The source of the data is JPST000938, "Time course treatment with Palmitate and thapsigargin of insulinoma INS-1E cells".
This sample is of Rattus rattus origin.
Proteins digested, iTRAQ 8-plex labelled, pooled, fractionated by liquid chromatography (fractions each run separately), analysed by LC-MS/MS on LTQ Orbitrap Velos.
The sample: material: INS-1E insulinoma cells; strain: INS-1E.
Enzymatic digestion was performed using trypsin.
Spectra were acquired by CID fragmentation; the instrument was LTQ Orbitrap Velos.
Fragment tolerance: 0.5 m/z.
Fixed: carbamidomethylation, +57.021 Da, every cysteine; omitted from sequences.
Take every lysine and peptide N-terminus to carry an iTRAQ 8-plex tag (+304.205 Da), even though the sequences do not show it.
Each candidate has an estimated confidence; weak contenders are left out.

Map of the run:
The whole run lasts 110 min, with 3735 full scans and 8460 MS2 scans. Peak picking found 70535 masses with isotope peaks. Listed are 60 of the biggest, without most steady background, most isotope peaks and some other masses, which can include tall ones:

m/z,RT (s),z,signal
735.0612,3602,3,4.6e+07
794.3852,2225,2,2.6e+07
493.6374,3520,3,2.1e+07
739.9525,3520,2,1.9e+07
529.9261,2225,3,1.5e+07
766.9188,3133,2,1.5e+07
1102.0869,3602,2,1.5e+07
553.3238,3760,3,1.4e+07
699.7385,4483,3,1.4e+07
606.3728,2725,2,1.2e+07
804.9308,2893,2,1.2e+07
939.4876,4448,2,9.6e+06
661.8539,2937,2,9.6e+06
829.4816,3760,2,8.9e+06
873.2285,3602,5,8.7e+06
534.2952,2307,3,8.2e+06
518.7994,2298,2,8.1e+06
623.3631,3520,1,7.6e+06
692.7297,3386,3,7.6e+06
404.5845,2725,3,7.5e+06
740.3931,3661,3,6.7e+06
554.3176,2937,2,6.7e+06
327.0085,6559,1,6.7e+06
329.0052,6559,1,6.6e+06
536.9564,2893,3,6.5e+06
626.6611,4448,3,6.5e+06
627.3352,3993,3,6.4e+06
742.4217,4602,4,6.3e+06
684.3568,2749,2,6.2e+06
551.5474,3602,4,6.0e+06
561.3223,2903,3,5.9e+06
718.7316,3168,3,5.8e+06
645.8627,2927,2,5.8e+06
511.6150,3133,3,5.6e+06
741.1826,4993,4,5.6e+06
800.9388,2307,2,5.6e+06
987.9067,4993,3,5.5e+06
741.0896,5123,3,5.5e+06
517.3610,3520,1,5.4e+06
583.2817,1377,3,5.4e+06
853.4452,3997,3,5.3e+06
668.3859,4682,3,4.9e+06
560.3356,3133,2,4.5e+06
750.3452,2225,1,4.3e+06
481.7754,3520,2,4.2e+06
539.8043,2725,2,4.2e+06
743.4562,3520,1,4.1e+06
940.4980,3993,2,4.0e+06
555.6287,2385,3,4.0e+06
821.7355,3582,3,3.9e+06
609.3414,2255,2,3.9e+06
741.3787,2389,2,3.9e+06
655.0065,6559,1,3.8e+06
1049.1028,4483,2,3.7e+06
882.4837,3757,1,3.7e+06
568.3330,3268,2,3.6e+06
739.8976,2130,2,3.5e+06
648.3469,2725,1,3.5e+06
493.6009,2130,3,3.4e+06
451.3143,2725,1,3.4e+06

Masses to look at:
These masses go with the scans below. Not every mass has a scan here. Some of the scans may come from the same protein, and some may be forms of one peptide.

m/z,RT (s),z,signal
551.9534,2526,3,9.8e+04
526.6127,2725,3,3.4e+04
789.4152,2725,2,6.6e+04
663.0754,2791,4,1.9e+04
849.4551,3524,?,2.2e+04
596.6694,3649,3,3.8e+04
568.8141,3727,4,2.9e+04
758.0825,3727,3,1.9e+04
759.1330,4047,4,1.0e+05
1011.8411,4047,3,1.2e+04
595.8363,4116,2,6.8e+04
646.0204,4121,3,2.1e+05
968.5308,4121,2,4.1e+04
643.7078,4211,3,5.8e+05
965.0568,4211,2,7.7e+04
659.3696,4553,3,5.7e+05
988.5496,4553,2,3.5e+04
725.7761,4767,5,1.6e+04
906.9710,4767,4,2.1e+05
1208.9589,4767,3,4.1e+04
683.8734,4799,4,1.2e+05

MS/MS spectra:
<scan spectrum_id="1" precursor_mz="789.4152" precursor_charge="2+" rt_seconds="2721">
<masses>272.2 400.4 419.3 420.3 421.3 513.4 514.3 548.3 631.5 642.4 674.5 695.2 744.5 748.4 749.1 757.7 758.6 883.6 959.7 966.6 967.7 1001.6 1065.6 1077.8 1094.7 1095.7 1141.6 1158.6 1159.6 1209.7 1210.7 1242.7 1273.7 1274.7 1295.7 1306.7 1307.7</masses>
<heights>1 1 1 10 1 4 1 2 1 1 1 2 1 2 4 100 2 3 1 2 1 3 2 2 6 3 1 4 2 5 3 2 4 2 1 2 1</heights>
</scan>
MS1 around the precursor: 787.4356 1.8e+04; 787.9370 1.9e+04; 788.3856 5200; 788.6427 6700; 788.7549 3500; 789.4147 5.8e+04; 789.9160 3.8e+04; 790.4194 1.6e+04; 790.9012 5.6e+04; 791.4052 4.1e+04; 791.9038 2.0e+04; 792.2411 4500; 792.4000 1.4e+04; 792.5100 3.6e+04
Peaks accounted for: 272.2 (y2 +PR), 513.4 (y4 +LQ), 883.6 (y7 +IQE), 1158.6 (y9 +QM(ox)), 420.3 (b1 +D), 548.3 (b2 +Q), 1065.6 (b6), 1306.7 (b8 +LQ), 421.3 (b1+i), 514.3 (y4+i), 1159.6 (y9+i), 1307.7 (b8+i)
ID: DQM(ox)IQELQPR
Assignment confidence: probable
Other contenders: none in contention

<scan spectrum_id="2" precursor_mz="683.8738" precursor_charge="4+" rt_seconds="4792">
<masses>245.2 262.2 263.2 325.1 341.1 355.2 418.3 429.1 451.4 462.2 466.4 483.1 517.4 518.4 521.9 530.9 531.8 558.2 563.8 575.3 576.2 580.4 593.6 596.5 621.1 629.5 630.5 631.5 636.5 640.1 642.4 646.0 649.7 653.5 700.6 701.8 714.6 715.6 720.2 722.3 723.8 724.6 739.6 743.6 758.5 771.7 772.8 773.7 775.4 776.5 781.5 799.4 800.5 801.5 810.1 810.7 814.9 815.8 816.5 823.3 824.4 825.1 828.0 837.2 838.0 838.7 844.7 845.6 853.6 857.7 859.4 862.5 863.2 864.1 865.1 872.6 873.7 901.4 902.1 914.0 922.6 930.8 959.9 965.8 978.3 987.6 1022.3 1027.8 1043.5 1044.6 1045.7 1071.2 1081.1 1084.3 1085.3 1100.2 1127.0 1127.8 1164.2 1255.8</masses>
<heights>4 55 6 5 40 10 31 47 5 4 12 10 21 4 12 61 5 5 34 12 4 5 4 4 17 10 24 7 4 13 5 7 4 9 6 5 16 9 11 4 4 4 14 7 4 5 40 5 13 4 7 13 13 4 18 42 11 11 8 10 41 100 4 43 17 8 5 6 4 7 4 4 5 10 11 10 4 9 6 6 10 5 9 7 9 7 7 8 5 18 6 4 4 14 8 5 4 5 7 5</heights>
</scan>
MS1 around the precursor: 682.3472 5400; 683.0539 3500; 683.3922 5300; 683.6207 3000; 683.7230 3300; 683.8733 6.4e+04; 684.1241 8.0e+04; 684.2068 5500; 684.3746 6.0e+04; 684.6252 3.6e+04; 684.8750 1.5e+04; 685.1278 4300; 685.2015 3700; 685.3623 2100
Peaks accounted for: 262.2 (y2 +SR), 462.2 (y4 +AE), 575.3 (y5 +L), 775.4 (y7 +AE), 466.4 (y8(2+) +R), 530.9 (y9(2+) +E), 646.0 (y11(2+) +TE), 483.1 (y12(3+) +R), 563.8 (y14(3+) +LE), 621.1 (y16(3+) +GD), 739.6 (y19(3+) +IIE), 418.3 (b1 +L), 517.4 (b2 +V), 630.5 (b3 +I), 743.6 (b4 +I), 872.6 (b5 +E), 1044.6 (b7 +GD), 837.2 (b12(2+)), 901.4 (b13(2+) +E), 653.5 (b14(3+) +R), 720.2 (b16(3+) +AE), 824.4 (b19(3+) +LAE), 245.2 (y2-NH3), 772.8 (b11(2+) or y20(3+)), 518.4 (b2+i), 576.2 (y5+i), 631.5 (b3+i), 776.5 (y7+i), 873.7 (b5+i), 1045.7 (b7+i)
ID: LVIIEGDLERTEERAELAESR
Assignment confidence: confident
Other contenders: none in contention

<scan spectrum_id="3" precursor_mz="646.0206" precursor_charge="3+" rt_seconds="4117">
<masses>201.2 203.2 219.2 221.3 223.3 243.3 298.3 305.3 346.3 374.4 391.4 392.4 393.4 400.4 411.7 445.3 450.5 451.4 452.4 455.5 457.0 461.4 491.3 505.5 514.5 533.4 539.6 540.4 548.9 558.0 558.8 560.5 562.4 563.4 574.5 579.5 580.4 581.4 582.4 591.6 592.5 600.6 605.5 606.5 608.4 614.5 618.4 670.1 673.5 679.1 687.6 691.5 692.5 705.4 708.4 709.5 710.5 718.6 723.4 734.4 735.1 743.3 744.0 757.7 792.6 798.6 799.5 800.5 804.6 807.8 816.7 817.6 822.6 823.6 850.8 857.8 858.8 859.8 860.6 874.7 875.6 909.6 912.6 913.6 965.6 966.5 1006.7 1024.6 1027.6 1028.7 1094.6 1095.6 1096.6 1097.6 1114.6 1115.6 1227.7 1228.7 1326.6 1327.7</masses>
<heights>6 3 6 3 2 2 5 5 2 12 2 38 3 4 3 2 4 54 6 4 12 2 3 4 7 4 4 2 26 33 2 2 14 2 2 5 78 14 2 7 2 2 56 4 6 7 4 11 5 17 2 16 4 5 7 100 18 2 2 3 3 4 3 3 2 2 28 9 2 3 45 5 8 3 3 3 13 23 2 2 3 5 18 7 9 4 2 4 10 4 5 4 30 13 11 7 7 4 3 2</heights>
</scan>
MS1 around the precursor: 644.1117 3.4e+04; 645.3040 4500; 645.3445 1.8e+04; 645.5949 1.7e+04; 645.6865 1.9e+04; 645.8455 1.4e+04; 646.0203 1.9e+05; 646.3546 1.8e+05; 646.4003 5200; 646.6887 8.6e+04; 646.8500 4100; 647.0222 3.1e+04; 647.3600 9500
Peaks accounted for: 451.4 (y1 +K), 580.4 (y2 +E), 709.5 (y3 +E), 822.6 (y4 +L), 909.6 (y5 +S), 455.5 (y5(2+)), 1024.6 (y6 +D), 392.4 (b1 +S), 799.5 (b4 +PFY), 912.6 (b5 +L), 457.0 (b5(2+)), 1027.6 (b6 +D), 1114.6 (b7 +S), 558.0 (b7(2+)), 1227.7 (b8 +L), 614.5 (b8(2+)), 679.1 (b9(2+) +E), 562.4 (y2-H2O), 691.5 (y3-H2O), 804.6 (y4-H2O), 618.4 (b3-H2O), 1096.6 (b7-H2O), 548.9 (b7-H2O(2+)), 605.5 (b8-H2O(2+)), 670.1 (b9-H2O(2+)), 461.4 (a2), 608.4 (a3), 393.4 (b1+i), 452.4 (y1+i), 581.4 (y2+i), 710.5 (y3+i), 800.5 (b4+i), 823.6 (y4+i), 913.6 (b5+i), 1028.7 (b6+i), 1097.6 (b7-H2O+i), 1115.6 (b7+i), 1228.7 (b8+i)
ID: SPFYLDSLEEK
Assignment confidence: confident
Other contenders: none in contention

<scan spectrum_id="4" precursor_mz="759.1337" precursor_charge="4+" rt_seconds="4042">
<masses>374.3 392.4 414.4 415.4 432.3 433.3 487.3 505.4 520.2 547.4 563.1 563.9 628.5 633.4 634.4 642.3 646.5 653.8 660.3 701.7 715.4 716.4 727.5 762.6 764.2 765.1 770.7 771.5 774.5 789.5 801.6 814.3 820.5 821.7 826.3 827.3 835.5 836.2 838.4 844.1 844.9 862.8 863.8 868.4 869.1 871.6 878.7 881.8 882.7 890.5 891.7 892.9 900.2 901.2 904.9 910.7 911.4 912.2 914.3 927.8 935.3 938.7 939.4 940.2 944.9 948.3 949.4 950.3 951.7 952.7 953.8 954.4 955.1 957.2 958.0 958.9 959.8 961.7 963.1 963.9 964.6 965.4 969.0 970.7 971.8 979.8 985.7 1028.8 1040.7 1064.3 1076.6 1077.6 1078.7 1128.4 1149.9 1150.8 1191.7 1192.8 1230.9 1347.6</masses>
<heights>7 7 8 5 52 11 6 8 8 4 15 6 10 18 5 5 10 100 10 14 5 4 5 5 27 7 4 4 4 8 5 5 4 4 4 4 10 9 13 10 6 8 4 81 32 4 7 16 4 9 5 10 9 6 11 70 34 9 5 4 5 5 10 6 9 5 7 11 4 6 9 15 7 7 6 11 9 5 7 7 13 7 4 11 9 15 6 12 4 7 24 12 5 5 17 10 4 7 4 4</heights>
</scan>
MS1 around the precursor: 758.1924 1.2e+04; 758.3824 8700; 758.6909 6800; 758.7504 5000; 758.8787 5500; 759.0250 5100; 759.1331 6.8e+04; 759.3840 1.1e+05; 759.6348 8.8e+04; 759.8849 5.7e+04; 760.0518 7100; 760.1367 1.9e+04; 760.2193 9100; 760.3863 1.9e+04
Peaks accounted for: 432.3 (y3 +QER), 547.4 (y4 +D), 660.3 (y5 +L), 789.5 (y6 +E), 701.7 (y12(2+)), 979.8 (y17(2+)), 653.8 (y17(3+)), 881.8 (y23(3+)), 392.4 (b1 +S), 505.4 (b2 +L), 633.4 (b3 +Q), 762.6 (b4 +E), 890.5 (b5 +Q), 961.7 (b6 +A), 1076.6 (b7 +D), 1347.6 (b10 +AAE), 868.4 (b21(3+)), 910.7 (b22(3+) +Q), 970.7 (y17-H2O(2+)), 487.3 (b2-H2O), 433.3 (y3+i), 634.4 (b3+i), 1077.6 (b7+i)
ID: SLQEQADAAEERAGSLQRELDQER
Assignment confidence: confident
Other contenders: none in contention

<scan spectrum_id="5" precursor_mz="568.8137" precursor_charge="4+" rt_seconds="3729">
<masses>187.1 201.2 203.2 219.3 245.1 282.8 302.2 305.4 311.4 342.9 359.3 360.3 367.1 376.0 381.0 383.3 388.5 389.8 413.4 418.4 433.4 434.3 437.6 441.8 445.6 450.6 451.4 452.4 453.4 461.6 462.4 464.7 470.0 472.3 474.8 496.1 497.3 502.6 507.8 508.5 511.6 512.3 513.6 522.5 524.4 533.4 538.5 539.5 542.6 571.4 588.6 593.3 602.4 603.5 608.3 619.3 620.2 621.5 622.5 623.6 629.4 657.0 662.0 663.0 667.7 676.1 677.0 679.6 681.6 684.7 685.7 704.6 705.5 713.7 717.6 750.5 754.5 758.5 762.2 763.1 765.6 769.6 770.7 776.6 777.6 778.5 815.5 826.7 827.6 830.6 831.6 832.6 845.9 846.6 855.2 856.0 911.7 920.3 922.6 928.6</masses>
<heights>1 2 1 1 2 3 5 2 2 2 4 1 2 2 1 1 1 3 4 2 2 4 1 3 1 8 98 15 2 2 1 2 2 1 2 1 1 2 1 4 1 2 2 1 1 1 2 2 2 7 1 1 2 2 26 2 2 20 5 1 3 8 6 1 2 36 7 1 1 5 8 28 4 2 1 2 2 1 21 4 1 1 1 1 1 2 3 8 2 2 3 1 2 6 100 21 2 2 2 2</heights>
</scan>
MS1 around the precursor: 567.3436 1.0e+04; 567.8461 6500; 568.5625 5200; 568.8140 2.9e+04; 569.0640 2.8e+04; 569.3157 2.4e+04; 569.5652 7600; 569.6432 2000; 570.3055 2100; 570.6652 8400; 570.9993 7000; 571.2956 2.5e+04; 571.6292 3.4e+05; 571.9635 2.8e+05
Peaks accounted for: 451.4 (y1 +K), 621.5 (y3 +GL), 922.6 (y6 +GDE), 920.3 (y14(2+)), 676.1 (b9(2+)), 704.6 (b10(2+) +G), 762.2 (b11(2+) +D), 826.7 (b12(2+) +E), 855.2 (b13(2+) +G), 452.4 (y1+i), 622.5 (y3+i)
ID: ELHLNDNPLGDEGLK
Assignment confidence: confident
Other contenders: none in contention

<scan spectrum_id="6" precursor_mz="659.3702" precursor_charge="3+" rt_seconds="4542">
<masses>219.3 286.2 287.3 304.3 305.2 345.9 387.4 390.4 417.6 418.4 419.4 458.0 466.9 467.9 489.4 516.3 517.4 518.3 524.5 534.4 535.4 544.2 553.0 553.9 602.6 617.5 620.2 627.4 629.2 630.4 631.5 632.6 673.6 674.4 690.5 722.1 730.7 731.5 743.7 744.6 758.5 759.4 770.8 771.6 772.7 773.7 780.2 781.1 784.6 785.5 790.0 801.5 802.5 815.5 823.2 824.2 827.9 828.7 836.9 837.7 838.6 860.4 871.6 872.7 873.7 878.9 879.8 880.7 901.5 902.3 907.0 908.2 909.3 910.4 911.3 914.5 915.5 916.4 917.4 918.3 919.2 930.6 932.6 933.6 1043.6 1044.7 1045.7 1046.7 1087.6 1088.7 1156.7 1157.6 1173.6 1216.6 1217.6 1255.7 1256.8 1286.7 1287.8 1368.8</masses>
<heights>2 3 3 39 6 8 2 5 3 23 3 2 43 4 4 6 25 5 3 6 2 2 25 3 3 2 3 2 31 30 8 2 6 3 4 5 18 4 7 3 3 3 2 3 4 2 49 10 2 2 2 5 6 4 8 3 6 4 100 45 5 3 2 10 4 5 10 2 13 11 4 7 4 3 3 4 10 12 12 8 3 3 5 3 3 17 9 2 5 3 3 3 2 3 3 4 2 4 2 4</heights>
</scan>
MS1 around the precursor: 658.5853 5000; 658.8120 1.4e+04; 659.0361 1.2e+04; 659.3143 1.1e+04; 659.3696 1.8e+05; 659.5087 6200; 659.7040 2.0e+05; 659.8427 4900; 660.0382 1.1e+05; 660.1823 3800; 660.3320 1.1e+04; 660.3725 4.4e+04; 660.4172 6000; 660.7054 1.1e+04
Against scan 2, the neutral mass is about 756.38 Da lighter. Recurring here: scan 2's b1, b2, b4, b5, b7, b12(2+) and b13(2+).
Peaks accounted for: 304.3 (y2 +ER), 534.4 (y4 +TE), 690.5 (y5 +R), 932.6 (y7 +LE), 466.9 (y7(2+)), 524.5 (y8(2+) +D), 553.0 (y9(2+) +G), 617.5 (y10(2+) +E), 730.7 (y12(2+) +II), 780.2 (y13(2+) +V), 418.4 (b1 +L), 517.4 (b2 +V), 743.7 (b4 +II), 872.7 (b5 +E), 1044.7 (b7 +GD), 1286.7 (b9 +LE), 836.9 (b12(2+) +RTE), 901.5 (b13(2+) +E), 286.2 (y2-H2O), 516.3 (y4-H2O), 802.5 (y6-NH3), 915.5 (y7-NH3), 390.4 (a1), 489.4 (a2), 602.6 (a3), 419.4 (b1+i), 518.3 (b2+i), 535.4 (y4+i), 744.6 (b4+i), 873.7 (b5+i), 933.6 (y7+i), 1045.7 (b7+i), 1287.8 (b9+i)
ID: LVIIEGDLERTEER
Assignment confidence: confident
Other contenders: none in contention

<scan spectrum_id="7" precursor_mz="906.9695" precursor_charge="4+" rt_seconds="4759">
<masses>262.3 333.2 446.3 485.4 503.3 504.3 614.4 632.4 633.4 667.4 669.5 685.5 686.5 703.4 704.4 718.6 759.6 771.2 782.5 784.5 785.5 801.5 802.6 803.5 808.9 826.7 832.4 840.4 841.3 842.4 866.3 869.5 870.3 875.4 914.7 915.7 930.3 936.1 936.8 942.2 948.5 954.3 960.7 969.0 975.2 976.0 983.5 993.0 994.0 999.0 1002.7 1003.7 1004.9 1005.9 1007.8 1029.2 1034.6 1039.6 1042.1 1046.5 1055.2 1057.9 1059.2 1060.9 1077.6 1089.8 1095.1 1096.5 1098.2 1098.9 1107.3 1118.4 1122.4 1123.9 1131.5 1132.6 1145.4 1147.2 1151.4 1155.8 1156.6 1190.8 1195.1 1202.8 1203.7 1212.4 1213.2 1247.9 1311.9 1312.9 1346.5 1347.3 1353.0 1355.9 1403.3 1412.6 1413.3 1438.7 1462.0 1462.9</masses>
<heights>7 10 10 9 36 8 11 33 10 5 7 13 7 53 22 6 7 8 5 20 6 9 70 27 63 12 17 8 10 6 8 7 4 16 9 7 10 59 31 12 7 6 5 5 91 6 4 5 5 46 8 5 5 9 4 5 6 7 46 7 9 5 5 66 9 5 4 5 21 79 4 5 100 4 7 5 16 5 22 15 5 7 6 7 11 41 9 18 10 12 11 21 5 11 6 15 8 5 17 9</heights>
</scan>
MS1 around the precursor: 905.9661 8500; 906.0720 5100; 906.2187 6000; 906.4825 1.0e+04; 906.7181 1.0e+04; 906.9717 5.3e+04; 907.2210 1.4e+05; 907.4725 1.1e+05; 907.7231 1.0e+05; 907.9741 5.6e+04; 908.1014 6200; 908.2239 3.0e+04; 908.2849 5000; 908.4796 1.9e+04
Peaks accounted for: 262.3 (y2 +SR), 333.2 (y3 +A), 446.3 (y4 +L), 503.3 (y5 +G), 632.4 (y6 +E), 703.4 (y7 +A), 802.6 (y8 +V), 1002.7 (y10 +SL), 1131.5 (y11 +E), 1202.8 (y12 +A), 808.9 (y16(2+)), 801.5 (b4), 914.7 (b5 +I), 1077.6 (b6 +Y), 1190.8 (b7 +L), 840.4 (b9(2+) +GK), 948.5 (b11(2+) +DT), 1005.9 (b12(2+) +N), 1098.9 (b14(2+) +GE), 1155.8 (b15(2+) +N), 1212.4 (b16(2+) +I), 1355.9 (b19(2+) +AES), 1462.0 (b21(2+) +LV), 485.4 (y5-H2O), 614.4 (y6-H2O), 784.5 (y8-H2O), 1247.9 (b17(2+) or b8), 504.3 (y5+i), 633.4 (y6+i), 704.4 (y7+i), 803.5 (y8+i), 1003.7 (y10+i), 1132.6 (y11+i)
ID: EYGM(ox)IYLGKDTNGENIAESLVAEGLASR
Assignment confidence: confident
Other contenders: none in contention

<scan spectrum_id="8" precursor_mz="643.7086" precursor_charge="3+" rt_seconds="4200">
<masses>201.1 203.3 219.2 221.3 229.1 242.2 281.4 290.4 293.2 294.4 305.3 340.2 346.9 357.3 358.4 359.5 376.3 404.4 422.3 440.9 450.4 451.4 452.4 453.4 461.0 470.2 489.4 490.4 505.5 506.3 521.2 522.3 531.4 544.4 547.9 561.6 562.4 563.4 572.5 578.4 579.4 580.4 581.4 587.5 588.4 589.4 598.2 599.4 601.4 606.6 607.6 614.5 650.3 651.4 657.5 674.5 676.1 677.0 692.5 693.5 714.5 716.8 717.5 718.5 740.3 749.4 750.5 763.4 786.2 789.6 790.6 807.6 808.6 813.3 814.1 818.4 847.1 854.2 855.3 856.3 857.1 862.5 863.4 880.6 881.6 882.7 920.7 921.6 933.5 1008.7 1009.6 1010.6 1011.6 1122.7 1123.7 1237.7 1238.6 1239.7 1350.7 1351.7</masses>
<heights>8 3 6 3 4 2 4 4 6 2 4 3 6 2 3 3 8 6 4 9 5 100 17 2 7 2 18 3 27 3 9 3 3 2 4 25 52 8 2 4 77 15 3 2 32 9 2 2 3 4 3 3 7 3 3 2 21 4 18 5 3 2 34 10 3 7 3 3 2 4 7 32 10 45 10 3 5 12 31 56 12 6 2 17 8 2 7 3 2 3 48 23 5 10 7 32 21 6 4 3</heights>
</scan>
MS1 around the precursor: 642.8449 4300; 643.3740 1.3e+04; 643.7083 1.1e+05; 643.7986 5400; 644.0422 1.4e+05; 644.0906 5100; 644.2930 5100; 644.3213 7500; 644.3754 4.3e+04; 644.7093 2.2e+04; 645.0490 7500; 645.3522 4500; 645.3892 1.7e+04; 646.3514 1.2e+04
Peaks accounted for: 451.4 (y1 +K), 579.4 (y2 +Q), 692.5 (y3 +L), 807.6 (y4 +D), 920.7 (y5 +I), 461.0 (y5(2+)), 376.3 (b1 +A), 489.4 (b2 +L), 588.4 (b3 +V), 717.5 (b4 +E), 880.6 (b5 +Y), 440.9 (b5(2+)), 1009.6 (b6 +E), 505.5 (b6(2+)), 1122.7 (b7 +I), 1237.7 (b8 +D), 676.1 (b9(2+) +L), 674.5 (y3-H2O), 789.6 (y4-H2O), 790.6 (y4-NH3), 862.5 (b5-H2O), 452.4 (y1+i), 490.4 (b2+i), 580.4 (y2+i), 589.4 (b3+i), 693.5 (y3+i), 718.5 (b4+i), 808.6 (y4+i), 863.4 (b5-H2O+i), 881.6 (b5+i), 921.6 (y5+i), 1010.6 (b6+i), 1123.7 (b7+i), 1238.6 (b8+i)
ID: ALVEYEIDLQK
Assignment confidence: confident
Other contenders: none in contention

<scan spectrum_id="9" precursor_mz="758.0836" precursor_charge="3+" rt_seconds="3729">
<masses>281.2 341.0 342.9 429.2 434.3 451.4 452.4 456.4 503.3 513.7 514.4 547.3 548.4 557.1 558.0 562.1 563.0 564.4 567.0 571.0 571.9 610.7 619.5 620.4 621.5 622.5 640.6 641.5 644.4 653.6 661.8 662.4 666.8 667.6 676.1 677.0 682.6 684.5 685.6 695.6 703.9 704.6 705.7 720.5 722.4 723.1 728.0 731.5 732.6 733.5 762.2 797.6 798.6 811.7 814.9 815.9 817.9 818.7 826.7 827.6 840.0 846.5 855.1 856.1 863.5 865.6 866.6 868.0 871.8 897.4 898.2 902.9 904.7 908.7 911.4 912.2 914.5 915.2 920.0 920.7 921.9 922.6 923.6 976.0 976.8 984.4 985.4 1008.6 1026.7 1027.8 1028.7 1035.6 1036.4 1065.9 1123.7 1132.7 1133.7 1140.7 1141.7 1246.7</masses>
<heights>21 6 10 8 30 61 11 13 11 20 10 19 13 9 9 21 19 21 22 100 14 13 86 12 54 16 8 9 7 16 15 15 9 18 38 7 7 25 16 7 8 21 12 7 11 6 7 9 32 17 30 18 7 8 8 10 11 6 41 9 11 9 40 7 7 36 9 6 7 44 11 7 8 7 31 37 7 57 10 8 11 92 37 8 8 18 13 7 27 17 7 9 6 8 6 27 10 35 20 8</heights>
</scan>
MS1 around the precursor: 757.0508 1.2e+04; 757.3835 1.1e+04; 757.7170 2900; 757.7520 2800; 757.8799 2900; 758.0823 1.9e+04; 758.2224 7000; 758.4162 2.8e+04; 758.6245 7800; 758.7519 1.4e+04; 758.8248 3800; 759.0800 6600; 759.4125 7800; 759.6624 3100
The same neutral mass as scan 5, at another charge and at about the same time. The peaks in common include scan 5's b10(2+), b11(2+), b12(2+), b13(2+), y1, y3, y6 and y14(2+).
Peaks accounted for: 451.4 (y1 +K), 564.4 (y2 +L), 621.5 (y3 +G), 865.6 (y5 +DE), 922.6 (y6 +G), 1035.6 (y7 +L), 1132.7 (y8 +P), 567.0 (y8(2+)), 1246.7 (y9 +N), 863.5 (y13(2+)), 920.0 (y14(2+) +L), 434.3 (b1 +E), 684.5 (b3 +LH), 342.9 (b3(2+)), 797.6 (b4 +L), 456.4 (b5(2+) +N), 1026.7 (b6 +D), 1140.7 (b7 +N), 571.0 (b7(2+)), 619.5 (b8(2+) +P), 676.1 (b9(2+) +L), 704.6 (b10(2+) +G), 762.2 (b11(2+) +D), 826.7 (b12(2+) +E), 855.1 (b13(2+) +G), 1008.6 (b6-H2O), 1123.7 (b7-NH3), 695.6 (b10-H2O(2+)), 452.4 (y1+i), 622.5 (y3+i), 798.6 (b4+i), 866.6 (y5+i), 923.6 (y6+i), 1027.8 (b6+i), 1133.7 (y8+i), 1141.7 (b7+i)
ID: ELHLNDNPLGDEGLK
Assignment confidence: confident
Other contenders: none in contention

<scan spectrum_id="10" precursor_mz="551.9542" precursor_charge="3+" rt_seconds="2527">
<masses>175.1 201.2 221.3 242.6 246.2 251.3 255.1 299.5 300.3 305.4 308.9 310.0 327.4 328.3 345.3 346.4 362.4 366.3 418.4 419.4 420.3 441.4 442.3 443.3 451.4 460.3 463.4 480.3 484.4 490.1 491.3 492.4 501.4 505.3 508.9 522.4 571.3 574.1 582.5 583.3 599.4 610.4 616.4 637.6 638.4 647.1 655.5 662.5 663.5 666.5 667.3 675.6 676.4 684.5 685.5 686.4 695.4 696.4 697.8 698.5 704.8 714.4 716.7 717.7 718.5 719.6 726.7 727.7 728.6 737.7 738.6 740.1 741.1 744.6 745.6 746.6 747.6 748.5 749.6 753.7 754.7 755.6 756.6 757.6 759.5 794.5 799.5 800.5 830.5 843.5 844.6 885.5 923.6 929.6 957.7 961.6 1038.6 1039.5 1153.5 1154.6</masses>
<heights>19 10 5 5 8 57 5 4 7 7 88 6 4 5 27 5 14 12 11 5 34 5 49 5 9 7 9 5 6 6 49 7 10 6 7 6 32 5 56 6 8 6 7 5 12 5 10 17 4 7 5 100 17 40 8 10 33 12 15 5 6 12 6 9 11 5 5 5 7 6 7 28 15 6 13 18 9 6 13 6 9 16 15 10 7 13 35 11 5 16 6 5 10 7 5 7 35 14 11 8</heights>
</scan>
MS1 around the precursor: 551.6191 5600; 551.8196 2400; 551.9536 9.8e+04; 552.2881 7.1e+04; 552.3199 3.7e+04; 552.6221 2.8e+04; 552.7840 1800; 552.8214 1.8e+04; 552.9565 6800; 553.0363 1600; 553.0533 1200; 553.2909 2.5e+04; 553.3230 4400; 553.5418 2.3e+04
Peaks accounted for: 175.1 (y1 +R), 246.2 (y2 +A), 345.3 (y3 +V), 501.4 (y4 +R), 251.3 (y4(2+)), 616.4 (y5 +D), 308.9 (y5(2+)), 366.3 (y6(2+) +D), 480.3 (y8(2+) +VE), 508.9 (y9(2+) +G), 582.5 (y10(2+) +F), 362.4 (b1 +G), 491.3 (b2 +E), 638.4 (b3 +F), 695.4 (b4 +G), 794.5 (b5 +V), 923.6 (b6 +E), 1038.6 (b7 +D), 1153.5 (b8 +D), 655.5 (b9(2+) +R), 328.3 (y3-NH3), 484.4 (y4-NH3), 599.4 (y5-NH3), 714.4 (y6-NH3), 843.5 (y7-NH3), 463.4 (a2), 610.4 (a3), 492.4 (b2+i), 696.4 (b4+i), 844.6 (y7-NH3+i), 1039.5 (b7+i), 1154.6 (b8+i)
ID: GEFGVEDDRVAR
Assignment confidence: confident
Other contenders: none in contention

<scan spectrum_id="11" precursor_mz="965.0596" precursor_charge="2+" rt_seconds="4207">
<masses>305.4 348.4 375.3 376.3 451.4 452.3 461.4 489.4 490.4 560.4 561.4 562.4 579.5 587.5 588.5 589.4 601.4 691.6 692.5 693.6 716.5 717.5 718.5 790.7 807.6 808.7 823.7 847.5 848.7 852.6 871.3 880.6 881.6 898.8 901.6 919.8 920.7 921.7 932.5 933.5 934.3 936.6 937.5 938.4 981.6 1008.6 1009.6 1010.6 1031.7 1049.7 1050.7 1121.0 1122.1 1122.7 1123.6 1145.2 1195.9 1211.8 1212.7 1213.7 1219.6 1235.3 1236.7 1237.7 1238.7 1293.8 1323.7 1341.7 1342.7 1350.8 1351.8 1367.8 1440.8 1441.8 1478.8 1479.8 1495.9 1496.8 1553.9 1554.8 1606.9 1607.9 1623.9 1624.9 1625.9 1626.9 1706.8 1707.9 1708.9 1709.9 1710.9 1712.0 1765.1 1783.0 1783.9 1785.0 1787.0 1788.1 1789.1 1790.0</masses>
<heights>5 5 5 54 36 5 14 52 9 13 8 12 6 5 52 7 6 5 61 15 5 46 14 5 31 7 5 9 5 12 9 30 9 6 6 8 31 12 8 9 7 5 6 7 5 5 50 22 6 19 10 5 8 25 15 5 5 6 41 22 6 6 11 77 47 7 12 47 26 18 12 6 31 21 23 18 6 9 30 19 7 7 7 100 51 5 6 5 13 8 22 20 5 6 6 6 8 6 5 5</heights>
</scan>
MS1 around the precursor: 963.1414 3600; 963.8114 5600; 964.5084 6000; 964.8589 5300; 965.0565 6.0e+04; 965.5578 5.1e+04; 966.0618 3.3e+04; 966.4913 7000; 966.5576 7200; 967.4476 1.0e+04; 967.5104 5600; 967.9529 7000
The same neutral mass as scan 8, in a different charge state and at about the same time. The peaks in common include that scan's b6, b7, b8, y1, y2, y3, y4 and y5.
Peaks accounted for: 451.4 (y1 +K), 579.5 (y2 +Q), 692.5 (y3 +L), 807.6 (y4 +D), 920.7 (y5 +I), 1049.7 (y6 +E), 1212.7 (y7 +Y), 1341.7 (y8 +E), 1440.8 (y9 +V), 1553.9 (y10 +L), 376.3 (b1 +A), 489.4 (b2 +L), 588.5 (b3 +V), 717.5 (b4 +E), 880.6 (b5 +Y), 1009.6 (b6 +E), 1122.7 (b7 +I), 1237.7 (b8 +D), 1350.8 (b9 +L), 1478.8 (b10 +Q), 562.4 (y2-NH3), 1031.7 (y6-H2O), 1323.7 (y8-H2O), 1219.6 (b8-H2O), 348.4 (a1), 461.4 (a2), 560.4 (a3), 852.6 (a5), 981.6 (a6), 452.3 (y1+i), 490.4 (b2+i), 589.4 (b3+i), 693.6 (y3+i), 718.5 (b4+i), 808.7 (y4+i), 881.6 (b5+i), 921.7 (y5+i), 1010.6 (b6+i), 1050.7 (y6+i), 1123.6 (b7+i), 1213.7 (y7+i), 1238.7 (b8+i), 1342.7 (y8+i), 1351.8 (b9+i), 1441.8 (y9+i), 1479.8 (b10+i), 1554.8 (y10+i)
ID: ALVEYEIDLQK
Assignment confidence: confident
Other contenders: none in contention

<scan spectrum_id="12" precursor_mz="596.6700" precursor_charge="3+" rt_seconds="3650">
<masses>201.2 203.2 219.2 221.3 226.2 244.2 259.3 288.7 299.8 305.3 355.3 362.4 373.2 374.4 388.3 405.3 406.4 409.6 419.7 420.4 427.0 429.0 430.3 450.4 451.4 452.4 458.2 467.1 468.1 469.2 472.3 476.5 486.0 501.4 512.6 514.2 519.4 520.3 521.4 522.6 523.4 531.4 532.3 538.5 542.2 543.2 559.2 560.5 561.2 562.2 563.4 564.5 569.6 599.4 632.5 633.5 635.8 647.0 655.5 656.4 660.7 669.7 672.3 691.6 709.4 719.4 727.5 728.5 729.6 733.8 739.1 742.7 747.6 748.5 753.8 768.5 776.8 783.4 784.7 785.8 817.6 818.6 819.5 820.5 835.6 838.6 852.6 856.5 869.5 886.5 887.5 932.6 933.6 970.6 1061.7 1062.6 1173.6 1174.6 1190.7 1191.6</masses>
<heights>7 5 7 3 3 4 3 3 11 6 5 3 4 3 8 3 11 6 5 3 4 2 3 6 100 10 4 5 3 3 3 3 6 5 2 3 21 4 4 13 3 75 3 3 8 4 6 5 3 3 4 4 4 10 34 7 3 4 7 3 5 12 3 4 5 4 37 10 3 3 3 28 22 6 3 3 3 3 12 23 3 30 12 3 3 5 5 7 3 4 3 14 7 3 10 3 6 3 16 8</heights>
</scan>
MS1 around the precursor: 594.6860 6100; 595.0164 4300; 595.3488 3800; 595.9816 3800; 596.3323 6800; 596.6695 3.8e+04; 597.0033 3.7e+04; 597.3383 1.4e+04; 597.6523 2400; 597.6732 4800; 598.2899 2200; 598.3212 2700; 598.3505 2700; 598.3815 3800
Peaks accounted for: 451.4 (y1 +K), 299.8 (y2(2+) +F), 727.5 (y3 +E), 856.5 (y4 +E), 970.6 (y5 +N), 521.4 (y6(2+) +A), 406.4 (b1 +T), 519.4 (b2 +L), 632.5 (b3 +L), 747.6 (b4 +D), 818.6 (b5 +A), 932.6 (b6 +N), 1061.7 (b7 +E), 531.4 (b7(2+)), 1190.7 (b8 +E), 669.7 (b9(2+) +F), 838.6 (y4-H2O), 501.4 (b2-H2O), 522.6 (b7-H2O(2+)), 452.4 (y1+i), 520.3 (b2+i), 633.5 (b3+i), 728.5 (y3+i), 748.5 (b4+i), 819.5 (b5+i), 933.6 (b6+i), 1062.6 (b7+i), 1191.6 (b8+i)
ID: TLLDANEEFK
Assignment confidence: confident
Other contenders: none in contention

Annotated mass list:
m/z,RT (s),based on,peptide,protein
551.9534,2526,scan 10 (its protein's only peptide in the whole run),GEFGVEDDRVAR,Gcc1 (rests on one peptide)
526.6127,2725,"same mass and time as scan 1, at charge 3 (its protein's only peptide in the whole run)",DQM(ox)IQELQPR,Vmac (rests on one peptide)
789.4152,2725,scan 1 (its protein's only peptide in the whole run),DQM(ox)IQELQPR,Vmac (rests on one peptide)
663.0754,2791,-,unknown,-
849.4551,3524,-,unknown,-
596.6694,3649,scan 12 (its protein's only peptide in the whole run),TLLDANEEFK,Bnip1 (rests on one peptide)
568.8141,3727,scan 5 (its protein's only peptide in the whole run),ELHLNDNPLGDEGLK,Rnh1 (rests on one peptide)
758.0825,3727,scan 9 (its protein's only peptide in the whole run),ELHLNDNPLGDEGLK,Rnh1 (rests on one peptide)
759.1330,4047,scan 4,SLQEQADAAEERAGSLQRELDQER,a variant or close relative of Tpm3
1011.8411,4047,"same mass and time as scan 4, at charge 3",SLQEQADAAEERAGSLQRELDQER,a variant or close relative of Tpm3
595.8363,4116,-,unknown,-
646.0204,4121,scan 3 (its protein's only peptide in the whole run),SPFYLDSLEEK,Srcap (rests on one peptide)
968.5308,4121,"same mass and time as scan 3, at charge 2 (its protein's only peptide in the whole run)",SPFYLDSLEEK,Srcap (rests on one peptide)
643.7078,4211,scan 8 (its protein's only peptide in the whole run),ALVEYEIDLQK,Parp1 (rests on one peptide)
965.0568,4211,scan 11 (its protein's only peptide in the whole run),ALVEYEIDLQK,Parp1 (rests on one peptide)
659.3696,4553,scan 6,LVIIEGDLERTEER,Tpm3
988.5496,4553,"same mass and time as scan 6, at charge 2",LVIIEGDLERTEER,Tpm3
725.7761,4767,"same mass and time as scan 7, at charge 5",EYGM(ox)IYLGKDTNGENIAESLVAEGLASR,Snd1
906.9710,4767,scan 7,EYGM(ox)IYLGKDTNGENIAESLVAEGLASR,Snd1
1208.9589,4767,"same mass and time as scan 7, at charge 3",EYGM(ox)IYLGKDTNGENIAESLVAEGLASR,Snd1
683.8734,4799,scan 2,LVIIEGDLERTEERAELAESR,Tpm3

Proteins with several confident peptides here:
- Scans 2, 4 and 6: 3 peptides of Tropomyosin alpha-3 chain (Tpm3, Q63610, Rattus norvegicus) or of its close relatives.